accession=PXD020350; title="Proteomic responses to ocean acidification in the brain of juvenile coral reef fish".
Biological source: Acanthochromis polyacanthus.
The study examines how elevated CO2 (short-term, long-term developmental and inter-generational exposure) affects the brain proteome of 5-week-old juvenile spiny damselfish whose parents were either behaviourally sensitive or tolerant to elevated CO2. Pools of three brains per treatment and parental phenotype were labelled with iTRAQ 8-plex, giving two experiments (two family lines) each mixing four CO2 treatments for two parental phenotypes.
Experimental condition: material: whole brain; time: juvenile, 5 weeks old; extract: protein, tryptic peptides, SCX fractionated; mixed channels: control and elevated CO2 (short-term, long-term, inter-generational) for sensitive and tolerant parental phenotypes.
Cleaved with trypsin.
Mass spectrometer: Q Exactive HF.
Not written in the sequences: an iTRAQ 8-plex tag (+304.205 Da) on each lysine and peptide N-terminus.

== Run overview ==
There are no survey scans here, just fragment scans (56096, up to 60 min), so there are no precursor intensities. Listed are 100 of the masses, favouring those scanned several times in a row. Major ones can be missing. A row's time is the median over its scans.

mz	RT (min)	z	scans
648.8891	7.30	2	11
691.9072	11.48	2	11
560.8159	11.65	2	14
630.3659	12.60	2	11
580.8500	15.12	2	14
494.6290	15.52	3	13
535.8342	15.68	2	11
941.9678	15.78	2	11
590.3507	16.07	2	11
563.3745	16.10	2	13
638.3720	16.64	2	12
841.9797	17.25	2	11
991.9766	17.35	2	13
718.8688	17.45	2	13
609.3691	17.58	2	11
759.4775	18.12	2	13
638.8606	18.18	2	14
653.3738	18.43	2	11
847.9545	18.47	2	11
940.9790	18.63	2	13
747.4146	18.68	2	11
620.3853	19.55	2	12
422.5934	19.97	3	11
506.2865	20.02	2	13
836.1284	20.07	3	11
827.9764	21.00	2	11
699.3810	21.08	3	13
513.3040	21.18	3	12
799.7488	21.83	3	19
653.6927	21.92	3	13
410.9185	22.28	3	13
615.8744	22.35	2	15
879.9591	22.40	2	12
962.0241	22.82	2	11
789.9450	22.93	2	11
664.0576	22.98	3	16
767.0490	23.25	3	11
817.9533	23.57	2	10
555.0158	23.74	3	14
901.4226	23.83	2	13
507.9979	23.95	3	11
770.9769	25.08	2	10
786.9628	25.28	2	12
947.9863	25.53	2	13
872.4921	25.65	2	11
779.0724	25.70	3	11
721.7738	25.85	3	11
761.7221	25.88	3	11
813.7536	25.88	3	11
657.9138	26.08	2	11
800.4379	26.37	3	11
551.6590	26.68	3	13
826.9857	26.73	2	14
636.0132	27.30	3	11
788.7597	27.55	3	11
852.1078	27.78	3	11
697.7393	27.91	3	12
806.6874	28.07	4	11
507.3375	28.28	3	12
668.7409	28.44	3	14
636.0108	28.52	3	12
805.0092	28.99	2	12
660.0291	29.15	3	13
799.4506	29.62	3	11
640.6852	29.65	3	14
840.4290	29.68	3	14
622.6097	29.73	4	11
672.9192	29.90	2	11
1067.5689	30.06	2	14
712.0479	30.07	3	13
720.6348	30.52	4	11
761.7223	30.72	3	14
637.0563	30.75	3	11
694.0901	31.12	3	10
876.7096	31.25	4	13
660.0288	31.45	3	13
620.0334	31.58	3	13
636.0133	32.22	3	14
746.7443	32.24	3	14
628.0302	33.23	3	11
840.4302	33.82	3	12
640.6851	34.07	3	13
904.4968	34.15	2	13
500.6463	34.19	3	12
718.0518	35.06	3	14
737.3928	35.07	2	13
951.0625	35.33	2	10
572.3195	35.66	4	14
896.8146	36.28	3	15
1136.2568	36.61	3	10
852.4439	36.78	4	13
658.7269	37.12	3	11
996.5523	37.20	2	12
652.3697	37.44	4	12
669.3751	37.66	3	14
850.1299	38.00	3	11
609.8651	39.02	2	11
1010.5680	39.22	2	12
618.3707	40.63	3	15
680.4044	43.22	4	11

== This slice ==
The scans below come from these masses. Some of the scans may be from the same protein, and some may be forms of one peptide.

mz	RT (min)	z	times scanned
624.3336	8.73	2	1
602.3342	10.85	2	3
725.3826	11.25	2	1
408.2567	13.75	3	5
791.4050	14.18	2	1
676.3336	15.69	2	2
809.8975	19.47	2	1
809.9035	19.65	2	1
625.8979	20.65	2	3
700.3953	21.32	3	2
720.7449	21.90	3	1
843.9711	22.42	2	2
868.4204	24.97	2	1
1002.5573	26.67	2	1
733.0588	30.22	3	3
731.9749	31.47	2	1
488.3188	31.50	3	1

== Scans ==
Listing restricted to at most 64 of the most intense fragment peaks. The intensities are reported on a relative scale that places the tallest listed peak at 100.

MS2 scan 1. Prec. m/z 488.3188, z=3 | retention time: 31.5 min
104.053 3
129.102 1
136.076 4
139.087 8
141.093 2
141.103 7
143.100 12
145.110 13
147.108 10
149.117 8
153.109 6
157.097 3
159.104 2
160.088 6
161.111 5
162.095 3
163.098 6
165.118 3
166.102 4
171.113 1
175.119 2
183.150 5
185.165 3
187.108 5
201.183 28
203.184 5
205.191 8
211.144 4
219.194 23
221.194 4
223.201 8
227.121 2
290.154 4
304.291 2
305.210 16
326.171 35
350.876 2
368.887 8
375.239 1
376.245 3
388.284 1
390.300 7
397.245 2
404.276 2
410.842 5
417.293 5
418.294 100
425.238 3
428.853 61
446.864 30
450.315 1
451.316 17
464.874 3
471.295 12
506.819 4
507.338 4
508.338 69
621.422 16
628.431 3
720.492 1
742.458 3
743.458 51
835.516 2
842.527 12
Ions assigned: 451.316 y1 +K | 508.338 y2 +G | 621.422 y3 +L | 720.492 y4 +V | 835.516 y5 +D | 418.294 b1 +L | 628.431 b3 +PL | 743.458 b4 +D | 842.527 b5 +V | 390.300 a1 | 171.113 LG internal | 183.150 PL-CO internal | 211.144 PL internal | 326.171 PLD internal | 425.238 PLDV internal | 305.210 whole tag
First choice: LPLDVLGK
How sure: 99%

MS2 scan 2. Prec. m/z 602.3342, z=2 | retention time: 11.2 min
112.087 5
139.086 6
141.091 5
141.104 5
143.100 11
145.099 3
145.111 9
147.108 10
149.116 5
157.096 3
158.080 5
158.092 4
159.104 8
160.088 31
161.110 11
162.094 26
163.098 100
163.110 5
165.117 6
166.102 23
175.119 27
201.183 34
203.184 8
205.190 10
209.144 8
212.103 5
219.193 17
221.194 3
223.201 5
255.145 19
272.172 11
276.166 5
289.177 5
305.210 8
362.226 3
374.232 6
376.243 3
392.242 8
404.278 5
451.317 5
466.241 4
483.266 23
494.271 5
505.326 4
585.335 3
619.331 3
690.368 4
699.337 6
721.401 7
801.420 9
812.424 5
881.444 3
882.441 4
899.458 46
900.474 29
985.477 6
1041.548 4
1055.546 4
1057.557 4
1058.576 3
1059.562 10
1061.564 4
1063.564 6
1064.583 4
Ions assigned: 175.119 y1 +R | 272.172 y2 +P | 483.266 y4 +PN | 699.337 y6 +SE | 812.424 y7 +I | 392.242 b1 +S | 505.326 b2 +I | 721.401 b4 +SE | 158.092 y1-NH3 | 255.145 y2-NH3 | 466.241 y4-NH3 | 112.087 immonium R-NH3 | 305.210 whole tag
First choice: SISEPNPR
How sure: 99%

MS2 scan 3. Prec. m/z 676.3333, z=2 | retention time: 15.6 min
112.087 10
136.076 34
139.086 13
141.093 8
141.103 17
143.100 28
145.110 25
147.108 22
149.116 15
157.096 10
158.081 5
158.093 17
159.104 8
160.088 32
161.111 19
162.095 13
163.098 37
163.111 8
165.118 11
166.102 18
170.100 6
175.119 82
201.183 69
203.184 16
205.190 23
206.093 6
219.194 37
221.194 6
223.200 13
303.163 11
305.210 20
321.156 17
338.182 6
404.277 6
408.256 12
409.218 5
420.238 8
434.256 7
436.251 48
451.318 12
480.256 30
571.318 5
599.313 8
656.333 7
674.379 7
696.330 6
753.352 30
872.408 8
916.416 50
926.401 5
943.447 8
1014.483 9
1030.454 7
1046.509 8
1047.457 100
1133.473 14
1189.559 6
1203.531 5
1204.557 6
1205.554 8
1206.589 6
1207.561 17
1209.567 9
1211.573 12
Ions assigned: 175.119 y1 +R | 338.182 y2 +Y | 409.218 y3 +A | 480.256 y4 +A | 696.330 y6 +SE | 753.352 y7 +G | 916.416 y8 +Y | 436.251 b1 +M | 599.313 b2 +Y | 656.333 b3 +G | 872.408 b5 +SE | 943.447 b6 +A | 1014.483 b7 +A | 158.093 y1-NH3 | 321.156 y2-NH3 | 408.256 a1 | 571.318 a2 | 112.087 immonium R-NH3 | 136.076 immonium Y | 305.210 whole tag
First choice: MYGSEAAYR
How sure: 99%

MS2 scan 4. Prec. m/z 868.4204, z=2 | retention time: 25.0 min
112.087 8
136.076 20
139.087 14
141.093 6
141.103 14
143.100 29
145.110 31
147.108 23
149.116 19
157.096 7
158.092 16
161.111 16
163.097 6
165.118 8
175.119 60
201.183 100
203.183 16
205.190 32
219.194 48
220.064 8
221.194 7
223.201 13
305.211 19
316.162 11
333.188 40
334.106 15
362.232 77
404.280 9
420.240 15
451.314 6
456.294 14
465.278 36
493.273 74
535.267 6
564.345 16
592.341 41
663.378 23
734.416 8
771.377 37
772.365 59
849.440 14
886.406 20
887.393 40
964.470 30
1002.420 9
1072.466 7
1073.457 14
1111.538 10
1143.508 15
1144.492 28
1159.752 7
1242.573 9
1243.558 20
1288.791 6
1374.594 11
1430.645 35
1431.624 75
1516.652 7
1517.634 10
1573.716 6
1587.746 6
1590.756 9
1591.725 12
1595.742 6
Ions assigned: nothing assigned
First choice: unassigned
Some peaks fit a peptide that may have been co-isolated: GMVAADDFYQGTR [z=2] - 175.119 y1 | 333.188 y3 | 493.273 b2 | 592.341 b3 | 663.378 b4 | 734.416 b5 | 771.377 y6 | 849.440 b6 | 886.406 y7 | 964.470 b7 | 1072.466 y9 | 1111.538 b8 | 1143.508 y10 | 1242.573 y11

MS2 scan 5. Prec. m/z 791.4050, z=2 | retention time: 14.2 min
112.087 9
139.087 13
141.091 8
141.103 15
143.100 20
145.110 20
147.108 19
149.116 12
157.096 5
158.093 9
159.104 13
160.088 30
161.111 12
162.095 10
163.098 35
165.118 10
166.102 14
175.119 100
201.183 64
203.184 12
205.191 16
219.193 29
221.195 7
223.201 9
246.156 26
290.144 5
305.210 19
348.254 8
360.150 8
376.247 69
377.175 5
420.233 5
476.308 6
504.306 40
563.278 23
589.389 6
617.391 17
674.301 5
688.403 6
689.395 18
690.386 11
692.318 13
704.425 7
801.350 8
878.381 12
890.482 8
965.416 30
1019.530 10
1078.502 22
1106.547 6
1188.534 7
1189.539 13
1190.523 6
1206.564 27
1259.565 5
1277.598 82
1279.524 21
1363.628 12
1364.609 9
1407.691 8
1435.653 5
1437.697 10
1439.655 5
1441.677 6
Ions assigned: 175.119 y1 +R | 290.144 y2 +D | 377.175 y3 +S | 563.278 y5 +SV | 692.318 y6 +E | 878.381 y8 +GE | 965.416 y9 +S | 1078.502 y10 +L | 1206.564 y11 +Q | 376.247 b1 +A | 504.306 b2 +Q | 617.391 b3 +L | 704.425 b4 +S | 890.482 b6 +GE | 1019.530 b7 +E | 1106.547 b8 +S | 1407.691 b11 +VSD | 158.093 y1-NH3 | 360.150 y3-NH3 | 674.301 y6-H2O | 1188.534 y11-H2O | 1189.539 y11-NH3 | 348.254 a1 | 476.308 a2 | 589.389 a3 | 112.087 immonium R-NH3 | 305.210 whole tag
First choice: AQLSGEESVSDR
How sure: 99%

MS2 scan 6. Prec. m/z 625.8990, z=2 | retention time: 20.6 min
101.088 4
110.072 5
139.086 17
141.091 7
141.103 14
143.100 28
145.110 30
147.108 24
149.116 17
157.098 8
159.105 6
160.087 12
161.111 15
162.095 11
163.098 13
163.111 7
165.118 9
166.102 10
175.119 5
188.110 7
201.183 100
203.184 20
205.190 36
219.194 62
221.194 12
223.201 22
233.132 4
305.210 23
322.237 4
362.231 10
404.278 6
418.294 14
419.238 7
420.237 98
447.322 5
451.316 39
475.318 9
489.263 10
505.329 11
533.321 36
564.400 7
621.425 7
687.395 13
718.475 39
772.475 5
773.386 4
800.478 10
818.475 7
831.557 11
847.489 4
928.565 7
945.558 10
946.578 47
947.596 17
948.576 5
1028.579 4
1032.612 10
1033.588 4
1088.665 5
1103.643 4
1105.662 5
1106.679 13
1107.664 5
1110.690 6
Ions assigned: nothing assigned
First choice: unknown

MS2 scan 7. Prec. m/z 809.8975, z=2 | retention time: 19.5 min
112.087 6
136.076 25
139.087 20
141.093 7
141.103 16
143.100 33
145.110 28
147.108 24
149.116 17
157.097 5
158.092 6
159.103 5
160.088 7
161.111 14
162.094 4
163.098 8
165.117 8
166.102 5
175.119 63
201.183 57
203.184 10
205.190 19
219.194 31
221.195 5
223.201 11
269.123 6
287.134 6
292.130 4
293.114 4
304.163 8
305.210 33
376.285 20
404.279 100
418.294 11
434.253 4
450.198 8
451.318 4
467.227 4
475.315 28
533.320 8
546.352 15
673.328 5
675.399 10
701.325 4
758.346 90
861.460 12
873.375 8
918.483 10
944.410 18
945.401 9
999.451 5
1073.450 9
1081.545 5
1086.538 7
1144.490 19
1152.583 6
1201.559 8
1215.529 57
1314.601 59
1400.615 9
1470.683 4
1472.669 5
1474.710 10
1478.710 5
Ions assigned: 175.119 y1 +R | 304.163 y2 +E | 467.227 y3 +Y | 701.325 y5 +YA | 758.346 y6 +G | 873.375 y7 +D | 944.410 y8 +A | 1073.450 y9 +E | 1144.490 y10 +A | 1215.529 y11 +A | 404.279 b1 +V | 475.315 b2 +A | 546.352 b3 +A | 675.399 b4 +E | 861.460 b6 +AD | 918.483 b7 +G | 1081.545 b8 +Y | 1152.583 b9 +A | 158.092 y1-NH3 | 287.134 y2-NH3 | 450.198 y3-NH3 | 376.285 a1 | 292.130 GYA internal | 293.114 YE internal | 112.087 immonium R-NH3 | 136.076 immonium Y | 305.210 whole tag
First choice: VAAEADGYAYER
How sure: 90%

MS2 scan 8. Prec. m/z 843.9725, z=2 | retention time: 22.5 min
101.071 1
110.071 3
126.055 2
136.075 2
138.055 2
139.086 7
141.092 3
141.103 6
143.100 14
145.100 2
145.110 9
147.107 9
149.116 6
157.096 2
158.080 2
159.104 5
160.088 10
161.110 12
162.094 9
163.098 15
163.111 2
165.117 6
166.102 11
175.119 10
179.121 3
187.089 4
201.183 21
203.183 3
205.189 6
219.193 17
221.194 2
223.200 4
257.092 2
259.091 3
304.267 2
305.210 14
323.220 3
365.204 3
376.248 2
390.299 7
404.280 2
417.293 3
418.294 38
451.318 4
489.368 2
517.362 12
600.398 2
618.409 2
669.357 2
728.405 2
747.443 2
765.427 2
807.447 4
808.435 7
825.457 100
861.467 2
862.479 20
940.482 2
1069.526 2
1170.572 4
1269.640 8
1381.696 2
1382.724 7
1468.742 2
Ions assigned: 175.119 y1 +R | 728.405 y7 | 825.457 y8 +P | 940.482 y9 +D | 1069.526 y10 +E | 1170.572 y11 +T | 1269.640 y12 +V | 418.294 b1 +I | 517.362 b2 +V | 618.409 b3 +T | 862.479 b5 +ED | 807.447 y8-H2O | 808.435 y8-NH3 | 600.398 b3-H2O | 390.299 a1 | 489.368 a2 | 305.210 whole tag
First choice: IVTEDPPASLNAR
How sure: 99%

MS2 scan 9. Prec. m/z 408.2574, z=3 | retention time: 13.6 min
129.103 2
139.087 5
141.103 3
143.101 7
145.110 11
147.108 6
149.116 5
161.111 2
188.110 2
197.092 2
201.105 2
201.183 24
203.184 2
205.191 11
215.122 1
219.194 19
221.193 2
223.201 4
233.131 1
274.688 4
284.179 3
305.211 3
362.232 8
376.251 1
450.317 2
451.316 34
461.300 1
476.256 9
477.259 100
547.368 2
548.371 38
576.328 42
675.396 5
Ions assigned: nothing assigned
First choice: not identified

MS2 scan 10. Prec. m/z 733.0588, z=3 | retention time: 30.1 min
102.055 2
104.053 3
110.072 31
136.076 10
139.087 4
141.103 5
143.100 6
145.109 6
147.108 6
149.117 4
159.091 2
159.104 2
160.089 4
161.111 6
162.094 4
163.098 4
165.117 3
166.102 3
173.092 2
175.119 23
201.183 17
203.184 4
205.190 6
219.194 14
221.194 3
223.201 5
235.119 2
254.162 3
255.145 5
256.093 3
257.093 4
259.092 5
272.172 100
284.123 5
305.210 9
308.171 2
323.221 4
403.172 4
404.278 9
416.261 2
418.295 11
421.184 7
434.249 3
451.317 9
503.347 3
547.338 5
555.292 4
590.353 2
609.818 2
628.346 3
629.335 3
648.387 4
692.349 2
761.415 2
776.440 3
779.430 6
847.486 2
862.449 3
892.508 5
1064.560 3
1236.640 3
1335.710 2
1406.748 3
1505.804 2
Ions assigned: 175.119 y1 +R | 272.172 y2 +P | 555.292 y5 +PAD | 692.349 y6 +H | 862.449 y8 +AV | 418.295 b1 +I | 547.338 b2 +E | 648.387 b3 +T | 779.430 b4 +M | 892.508 b5 +L | 1064.560 b7 +GD | 1236.640 b9 +TA | 1335.710 b10 +V | 1406.748 b11 +A | 1505.804 b12 +V | 254.162 y2-H2O | 255.145 y2-NH3 | 761.415 b4-H2O | 173.092 TA internal | 235.119 HP internal | 284.123 PAD internal | 308.171 AVH internal | 421.184 HPAD internal | 102.055 immonium E | 104.053 immonium M | 110.072 immonium H | 305.210 whole tag
First choice: IETMLGDTAVAVHPADPR
How sure: 99%

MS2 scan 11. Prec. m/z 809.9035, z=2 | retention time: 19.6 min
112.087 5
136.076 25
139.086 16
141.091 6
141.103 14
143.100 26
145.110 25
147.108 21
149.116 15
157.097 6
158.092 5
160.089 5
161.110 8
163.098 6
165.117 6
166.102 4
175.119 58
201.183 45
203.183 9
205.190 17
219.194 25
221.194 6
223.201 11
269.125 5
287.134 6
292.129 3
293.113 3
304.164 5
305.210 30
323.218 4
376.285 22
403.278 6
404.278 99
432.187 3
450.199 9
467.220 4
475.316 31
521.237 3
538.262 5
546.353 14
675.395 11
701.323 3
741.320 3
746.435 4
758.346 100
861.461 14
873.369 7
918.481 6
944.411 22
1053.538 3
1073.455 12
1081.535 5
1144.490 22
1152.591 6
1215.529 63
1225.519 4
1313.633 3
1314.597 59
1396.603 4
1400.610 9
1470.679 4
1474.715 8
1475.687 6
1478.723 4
The same precursor as scan 7 and at about the same time. Recurring here: scan 7's y3, y5, y6, y7, y8, y9, y10 and y11.
Ions assigned: 175.119 y1 +R | 304.164 y2 +E | 467.220 y3 +Y | 538.262 y4 +A | 701.323 y5 +Y | 758.346 y6 +G | 873.369 y7 +D | 944.411 y8 +A | 1073.455 y9 +E | 1144.490 y10 +A | 1215.529 y11 +A | 404.278 b1 +V | 475.316 b2 +A | 546.353 b3 +A | 675.395 b4 +E | 746.435 b5 +A | 861.461 b6 +D | 918.481 b7 +G | 1081.535 b8 +Y | 1152.591 b9 +A | 158.092 y1-NH3 | 287.134 y2-NH3 | 450.199 y3-NH3 | 521.237 y4-NH3 | 741.320 y6-NH3 | 376.285 a1 | 292.129 GYA internal | 293.113 YE internal | 112.087 immonium R-NH3 | 136.076 immonium Y | 305.210 whole tag
First choice: VAAEADGYAYER
How sure: 99%

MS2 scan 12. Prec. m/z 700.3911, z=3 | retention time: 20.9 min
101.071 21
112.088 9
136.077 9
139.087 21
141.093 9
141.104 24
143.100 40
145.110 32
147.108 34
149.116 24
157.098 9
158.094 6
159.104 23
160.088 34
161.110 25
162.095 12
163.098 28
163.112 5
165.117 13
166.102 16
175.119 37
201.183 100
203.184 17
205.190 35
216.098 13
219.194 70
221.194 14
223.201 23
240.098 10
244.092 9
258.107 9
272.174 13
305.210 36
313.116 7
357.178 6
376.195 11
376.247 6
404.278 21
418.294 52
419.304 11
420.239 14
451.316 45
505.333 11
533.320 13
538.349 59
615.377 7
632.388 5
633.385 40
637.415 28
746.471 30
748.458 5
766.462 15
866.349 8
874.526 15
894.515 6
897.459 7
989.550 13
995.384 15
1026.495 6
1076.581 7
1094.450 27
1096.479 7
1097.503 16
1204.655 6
Ions assigned: 451.316 y1 +K | 538.349 y2 +S | 637.415 y3 +V | 766.462 y4 +E | 894.515 y5 +Q | 418.294 b1 +L | 505.333 b2 +S | 633.385 b3 +Q | 746.471 b4 +I | 874.526 b5 +Q | 989.550 b6 +D | 1076.581 b7 +S | 1204.655 b8 +Q | 748.458 y4-H2O | 615.377 b3-H2O | 357.178 IQD internal | 101.071 immonium Q | 305.210 whole tag
First choice: LSQIQDSQQEVSK selected as M+1
How sure: 99%

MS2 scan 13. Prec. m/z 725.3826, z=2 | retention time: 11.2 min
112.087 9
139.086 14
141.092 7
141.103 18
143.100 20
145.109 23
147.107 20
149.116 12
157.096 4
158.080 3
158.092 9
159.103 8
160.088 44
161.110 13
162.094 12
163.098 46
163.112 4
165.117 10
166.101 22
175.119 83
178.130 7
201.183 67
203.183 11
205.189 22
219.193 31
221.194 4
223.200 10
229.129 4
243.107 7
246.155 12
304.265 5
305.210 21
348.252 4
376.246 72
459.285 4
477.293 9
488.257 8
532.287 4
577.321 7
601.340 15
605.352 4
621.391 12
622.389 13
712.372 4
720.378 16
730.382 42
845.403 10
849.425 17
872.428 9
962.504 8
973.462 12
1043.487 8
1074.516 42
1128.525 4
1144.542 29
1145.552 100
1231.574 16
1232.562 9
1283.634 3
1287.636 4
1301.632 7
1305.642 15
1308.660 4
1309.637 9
Ions assigned: 175.119 y1 +R | 246.155 y2 +A | 488.257 y4 +NQ | 601.340 y5 +I | 730.382 y6 +E | 845.403 y7 +D | 973.462 y8 +Q | 1074.516 y9 +T | 376.246 b1 +A | 477.293 b2 +T | 605.352 b3 +Q | 720.378 b4 +D | 849.425 b5 +E | 962.504 b6 +I | 158.092 y1-NH3 | 229.129 y2-NH3 | 712.372 y6-H2O | 459.285 b2-H2O | 348.252 a1 | 112.087 immonium R-NH3 | 305.210 whole tag
First choice: ATQDEINQAR
How sure: 99%

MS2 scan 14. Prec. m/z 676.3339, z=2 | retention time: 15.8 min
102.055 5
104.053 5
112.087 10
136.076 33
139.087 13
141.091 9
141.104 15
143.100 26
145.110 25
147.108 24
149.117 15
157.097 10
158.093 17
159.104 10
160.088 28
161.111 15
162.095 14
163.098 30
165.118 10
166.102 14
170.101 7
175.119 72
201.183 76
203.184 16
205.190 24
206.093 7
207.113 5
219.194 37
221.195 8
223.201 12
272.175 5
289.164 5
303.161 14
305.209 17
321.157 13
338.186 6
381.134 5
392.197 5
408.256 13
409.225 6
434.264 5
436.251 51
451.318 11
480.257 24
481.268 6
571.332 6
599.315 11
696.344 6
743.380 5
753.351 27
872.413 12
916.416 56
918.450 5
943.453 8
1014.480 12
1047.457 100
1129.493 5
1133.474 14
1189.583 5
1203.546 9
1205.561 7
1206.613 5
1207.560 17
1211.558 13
The same precursor as scan 3 and at about the same time. Shared peaks include that scan's b7, y1, y2, y3, y4, y6, y7 and y8.
Ions assigned: 175.119 y1 +R | 338.186 y2 +Y | 409.225 y3 +A | 480.257 y4 +A | 696.344 y6 +SE | 753.351 y7 +G | 916.416 y8 +Y | 436.251 b1 +M | 599.315 b2 +Y | 743.380 b4 +GS | 872.413 b5 +E | 943.453 b6 +A | 1014.480 b7 +A | 158.093 y1-NH3 | 321.157 y2-NH3 | 392.197 y3-NH3 | 408.256 a1 | 571.332 a2 | 102.055 immonium E | 104.053 immonium M | 112.087 immonium R-NH3 | 136.076 immonium Y
First choice: MYGSEAAYR
How sure: 99%

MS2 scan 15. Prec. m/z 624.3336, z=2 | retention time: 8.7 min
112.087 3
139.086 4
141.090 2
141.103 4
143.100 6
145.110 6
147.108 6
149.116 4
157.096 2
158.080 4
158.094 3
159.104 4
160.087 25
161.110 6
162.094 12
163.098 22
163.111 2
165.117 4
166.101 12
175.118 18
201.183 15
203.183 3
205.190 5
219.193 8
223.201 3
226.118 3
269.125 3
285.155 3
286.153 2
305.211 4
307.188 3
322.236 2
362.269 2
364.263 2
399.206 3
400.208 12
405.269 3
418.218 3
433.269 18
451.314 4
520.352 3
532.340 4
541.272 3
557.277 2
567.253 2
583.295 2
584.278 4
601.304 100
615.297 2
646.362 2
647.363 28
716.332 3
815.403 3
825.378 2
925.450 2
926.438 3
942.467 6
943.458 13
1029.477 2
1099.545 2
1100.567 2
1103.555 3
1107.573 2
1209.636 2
Ions assigned: 175.118 y1 +R | 601.304 y6 | 716.332 y7 +D | 815.403 y8 +V | 433.269 b1 +Q | 532.340 b2 +V | 647.363 b3 +D | 158.094 y1-NH3 | 583.295 y6-H2O | 584.278 y6-NH3 | 405.269 a1 | 269.125 PGN internal | 112.087 immonium R-NH3 | 305.211 whole tag
First choice: QVDPGNTGR
How sure: 99%

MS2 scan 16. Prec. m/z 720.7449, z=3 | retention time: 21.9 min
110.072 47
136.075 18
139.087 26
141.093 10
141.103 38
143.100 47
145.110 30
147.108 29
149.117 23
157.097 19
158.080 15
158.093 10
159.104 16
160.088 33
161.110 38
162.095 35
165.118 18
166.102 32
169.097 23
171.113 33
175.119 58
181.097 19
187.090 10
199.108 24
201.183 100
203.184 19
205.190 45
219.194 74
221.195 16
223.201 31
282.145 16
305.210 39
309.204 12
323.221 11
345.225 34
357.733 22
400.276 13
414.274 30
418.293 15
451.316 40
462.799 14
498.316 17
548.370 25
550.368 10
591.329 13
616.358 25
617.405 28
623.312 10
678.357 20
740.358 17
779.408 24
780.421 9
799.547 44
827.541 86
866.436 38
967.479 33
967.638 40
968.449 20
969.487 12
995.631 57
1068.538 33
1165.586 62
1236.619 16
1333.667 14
Ions assigned: 175.119 y1 +R | 591.329 y5 | 678.357 y6 +S | 779.408 y7 +T | 866.436 y8 +S | 967.479 y9 +T | 1068.538 y10 +T | 1165.586 y11 +P | 1236.619 y12 +A | 1333.667 y13 +P | 617.405 b3 +RGV | 309.204 b3^2 | 357.733 b4^2 +P | 827.541 b5 +L | 414.274 b5^2 | 462.799 b6^2 +P | 995.631 b7 +A | 498.316 b7^2 | 158.093 y1-NH3 | 799.547 a5 | 967.638 a7 | 305.210 whole tag
First choice: RGVPLPAPTTSTSTAIMR
How sure: 90%

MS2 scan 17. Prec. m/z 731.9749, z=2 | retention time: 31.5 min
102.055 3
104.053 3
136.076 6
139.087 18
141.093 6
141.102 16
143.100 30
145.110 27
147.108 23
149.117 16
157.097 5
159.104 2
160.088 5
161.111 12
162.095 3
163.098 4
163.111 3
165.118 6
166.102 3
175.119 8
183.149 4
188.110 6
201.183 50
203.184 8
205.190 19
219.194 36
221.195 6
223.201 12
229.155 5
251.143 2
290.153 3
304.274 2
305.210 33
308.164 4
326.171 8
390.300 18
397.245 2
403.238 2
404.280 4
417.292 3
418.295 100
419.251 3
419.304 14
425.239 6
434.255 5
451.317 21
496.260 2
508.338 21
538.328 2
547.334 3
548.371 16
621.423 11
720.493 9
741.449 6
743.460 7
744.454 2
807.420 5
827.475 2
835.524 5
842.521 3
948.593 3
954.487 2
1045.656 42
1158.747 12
Same neutral mass as scan 1, in a different charge state and at about the same time. Recurring here: scan 1's b1, b4, b5, y1, y2, y3, y4 and y5.
Ions assigned: 451.317 y1 +K | 508.338 y2 +G | 621.423 y3 +L | 720.493 y4 +V | 835.524 y5 +D | 948.593 y6 +L | 1045.656 y7 +P | 418.295 b1 +L | 743.460 b4 +PLD | 842.521 b5 +V | 390.300 a1 | 326.171 PLD internal | 425.239 PLDV internal | 305.210 whole tag
First choice: LPLDVLGK
How sure: 99%

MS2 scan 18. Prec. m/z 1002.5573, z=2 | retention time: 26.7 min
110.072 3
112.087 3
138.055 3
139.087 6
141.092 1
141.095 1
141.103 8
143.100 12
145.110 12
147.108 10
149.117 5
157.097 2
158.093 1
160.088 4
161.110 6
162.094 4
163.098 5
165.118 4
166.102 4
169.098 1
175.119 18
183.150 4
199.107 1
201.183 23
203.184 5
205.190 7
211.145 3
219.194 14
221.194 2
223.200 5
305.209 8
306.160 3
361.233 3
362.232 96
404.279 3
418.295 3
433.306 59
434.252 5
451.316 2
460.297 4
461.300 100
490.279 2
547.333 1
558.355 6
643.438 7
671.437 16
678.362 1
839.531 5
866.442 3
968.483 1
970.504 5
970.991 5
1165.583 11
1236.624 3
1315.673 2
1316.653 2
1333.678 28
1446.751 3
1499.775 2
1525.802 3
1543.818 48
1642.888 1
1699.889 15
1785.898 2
Relative to scan 16, the neutral mass is about 156.11 Da lighter. Recurring here: scan 16's y1, y6, y8, y11, y12 and y13. Shifted by that mass: scan 16's b3 to 461.300 (b2 here), b5 to 671.437 (b4 here), b7 to 839.531 (b6 here).
Ions assigned: 175.119 y1 +R | 306.160 y2 +M | 490.279 y4 +AI | 678.362 y6 +ST | 866.442 y8 +ST | 1165.583 y11 +PTT | 1236.624 y12 +A | 1333.678 y13 +P | 1446.751 y14 +L | 1543.818 y15 +P | 1642.888 y16 +V | 362.232 b1 +G | 461.300 b2 +V | 558.355 b3 +P | 671.437 b4 +L | 839.531 b6 +PA | 158.093 y1-NH3 | 1315.673 y13-H2O | 1316.653 y13-NH3 | 1525.802 y15-H2O | 433.306 a2 | 141.103 PA-CO internal | 169.098 PA internal | 183.150 PL-CO internal | 199.107 PT internal | 211.145 PL internal | 112.087 immonium R-NH3
First choice: GVPLPAPTTSTSTAIMR
How sure: 99%

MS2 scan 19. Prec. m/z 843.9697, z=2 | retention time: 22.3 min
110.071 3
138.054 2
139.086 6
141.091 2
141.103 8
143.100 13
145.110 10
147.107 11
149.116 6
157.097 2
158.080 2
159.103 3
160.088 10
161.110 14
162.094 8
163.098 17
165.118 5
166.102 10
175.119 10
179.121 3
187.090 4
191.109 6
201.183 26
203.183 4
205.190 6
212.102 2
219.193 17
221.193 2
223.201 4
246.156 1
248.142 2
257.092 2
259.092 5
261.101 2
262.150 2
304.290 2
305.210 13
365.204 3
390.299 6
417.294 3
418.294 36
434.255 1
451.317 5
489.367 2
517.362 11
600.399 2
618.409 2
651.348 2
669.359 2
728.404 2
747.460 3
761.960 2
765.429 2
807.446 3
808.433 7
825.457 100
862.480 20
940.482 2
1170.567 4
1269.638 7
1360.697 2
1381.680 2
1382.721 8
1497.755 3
The same precursor as scan 8 and at about the same time. Recurring here: scan 8's b3, b5, y1, y7, y8, y9, y11 and y12.
Ions assigned: 175.119 y1 +R | 246.156 y2 +A | 728.404 y7 | 825.457 y8 +P | 940.482 y9 +D | 1170.567 y11 +TE | 1269.638 y12 +V | 418.294 b1 +I | 517.362 b2 +V | 618.409 b3 +T | 747.460 b4 +E | 862.480 b5 +D | 807.446 y8-H2O | 808.433 y8-NH3 | 600.399 b3-H2O | 390.299 a1 | 489.367 a2 | 305.210 whole tag
First choice: IVTEDPPASLNAR
How sure: 99%

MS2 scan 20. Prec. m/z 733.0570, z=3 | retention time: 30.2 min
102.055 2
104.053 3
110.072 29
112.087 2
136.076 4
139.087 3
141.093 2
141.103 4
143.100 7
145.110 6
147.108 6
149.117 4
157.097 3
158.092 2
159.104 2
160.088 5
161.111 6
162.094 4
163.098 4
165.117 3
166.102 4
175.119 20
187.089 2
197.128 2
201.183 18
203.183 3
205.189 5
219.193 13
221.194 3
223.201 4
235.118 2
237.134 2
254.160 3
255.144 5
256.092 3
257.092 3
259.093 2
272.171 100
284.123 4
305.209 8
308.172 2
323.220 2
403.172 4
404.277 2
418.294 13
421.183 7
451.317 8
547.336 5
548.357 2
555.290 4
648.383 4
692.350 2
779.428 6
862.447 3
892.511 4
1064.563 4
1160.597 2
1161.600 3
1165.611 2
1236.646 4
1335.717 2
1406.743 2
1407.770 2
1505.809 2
The same precursor as scan 10 and at about the same time. The peaks in common include scan 10's b10, b11, b12, y1, y2, y5, y6 and y8.
Ions assigned: 175.119 y1 +R | 272.171 y2 +P | 555.290 y5 +PAD | 692.350 y6 +H | 862.447 y8 +AV | 418.294 b1 +I | 547.336 b2 +E | 648.383 b3 +T | 779.428 b4 +M | 892.511 b5 +L | 1064.563 b7 +GD | 1165.611 b8 +T | 1236.646 b9 +A | 1335.717 b10 +V | 1406.743 b11 +A | 1505.809 b12 +V | 158.092 y1-NH3 | 254.160 y2-H2O | 255.144 y2-NH3 | 235.118 HP internal | 237.134 VH internal | 284.123 PAD internal | 308.172 AVH internal | 421.183 HPAD internal | 102.055 immonium E | 104.053 immonium M | 110.072 immonium H | 112.087 immonium R-NH3
First choice: IETMLGDTAVAVHPADPR
How sure: 99%

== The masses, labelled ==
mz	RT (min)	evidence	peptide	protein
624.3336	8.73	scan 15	QVDPGNTGR	Epidermal growth factor receptor pathway substrate 15-like 1a (A0A3Q1EGD8)
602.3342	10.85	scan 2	SISEPNPR	valine--tRNA ligase (A0A3Q1GQA0)
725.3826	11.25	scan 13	ATQDEINQAR	Epidermal growth factor receptor pathway substrate 15-like 1a (A0A3Q1EGD8)
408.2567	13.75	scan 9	unknown	-
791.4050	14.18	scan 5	AQLSGEESVSDR	valine--tRNA ligase (A0A3Q1GQA0)
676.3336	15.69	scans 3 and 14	MYGSEAAYR	RNA binding motif protein 4.1 (A0A3Q1F1R4)
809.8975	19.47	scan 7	VAAEADGYAYER	RNA binding motif protein 4.1 (A0A3Q1F1R4)
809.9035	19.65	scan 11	VAAEADGYAYER	RNA binding motif protein 4.1 (A0A3Q1F1R4)
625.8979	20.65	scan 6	unknown	-
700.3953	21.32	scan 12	LSQIQDSQQEVSK selected as M+1	Epidermal growth factor receptor pathway substrate 15-like 1a (A0A3Q1EGD8)
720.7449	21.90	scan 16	RGVPLPAPTTSTSTAIMR	RNA binding motif protein 4.1 (A0A3Q1F1R4)
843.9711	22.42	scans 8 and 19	IVTEDPPASLNAR	valine--tRNA ligase (A0A3Q1GQA0)
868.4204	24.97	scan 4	unknown	-
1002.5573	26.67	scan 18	GVPLPAPTTSTSTAIMR	RNA binding motif protein 4.1 (A0A3Q1F1R4)
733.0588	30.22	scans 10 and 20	IETMLGDTAVAVHPADPR	valine--tRNA ligase (A0A3Q1GQA0)
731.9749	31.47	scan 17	LPLDVLGK	Epidermal growth factor receptor pathway substrate 15-like 1a (A0A3Q1EGD8)
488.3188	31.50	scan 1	LPLDVLGK	Epidermal growth factor receptor pathway substrate 15-like 1a (A0A3Q1EGD8)

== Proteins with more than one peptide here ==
- Scans 1, 12, 13, 15 and 17: 4 peptides of Epidermal growth factor receptor pathway substrate 15-like 1a (A0A3Q1EGD8). These scans cover residues 23-31, 159-166, 559-568 and 571-583 of its 934 residues.
- Scans 2, 5, 8, 10, 19 and 20: 4 peptides of valine--tRNA ligase (A0A3Q1GQA0). These scans cover residues 46-58, 345-352, 554-571 and 990-1001 of its 1248 residues.
- Scans 3, 7, 11, 14, 16 and 18: 4 peptides of RNA binding motif protein 4.1 (A0A3Q1F1R4). These scans cover residues 269-277, 325-342 and 379-390 of its 420 residues.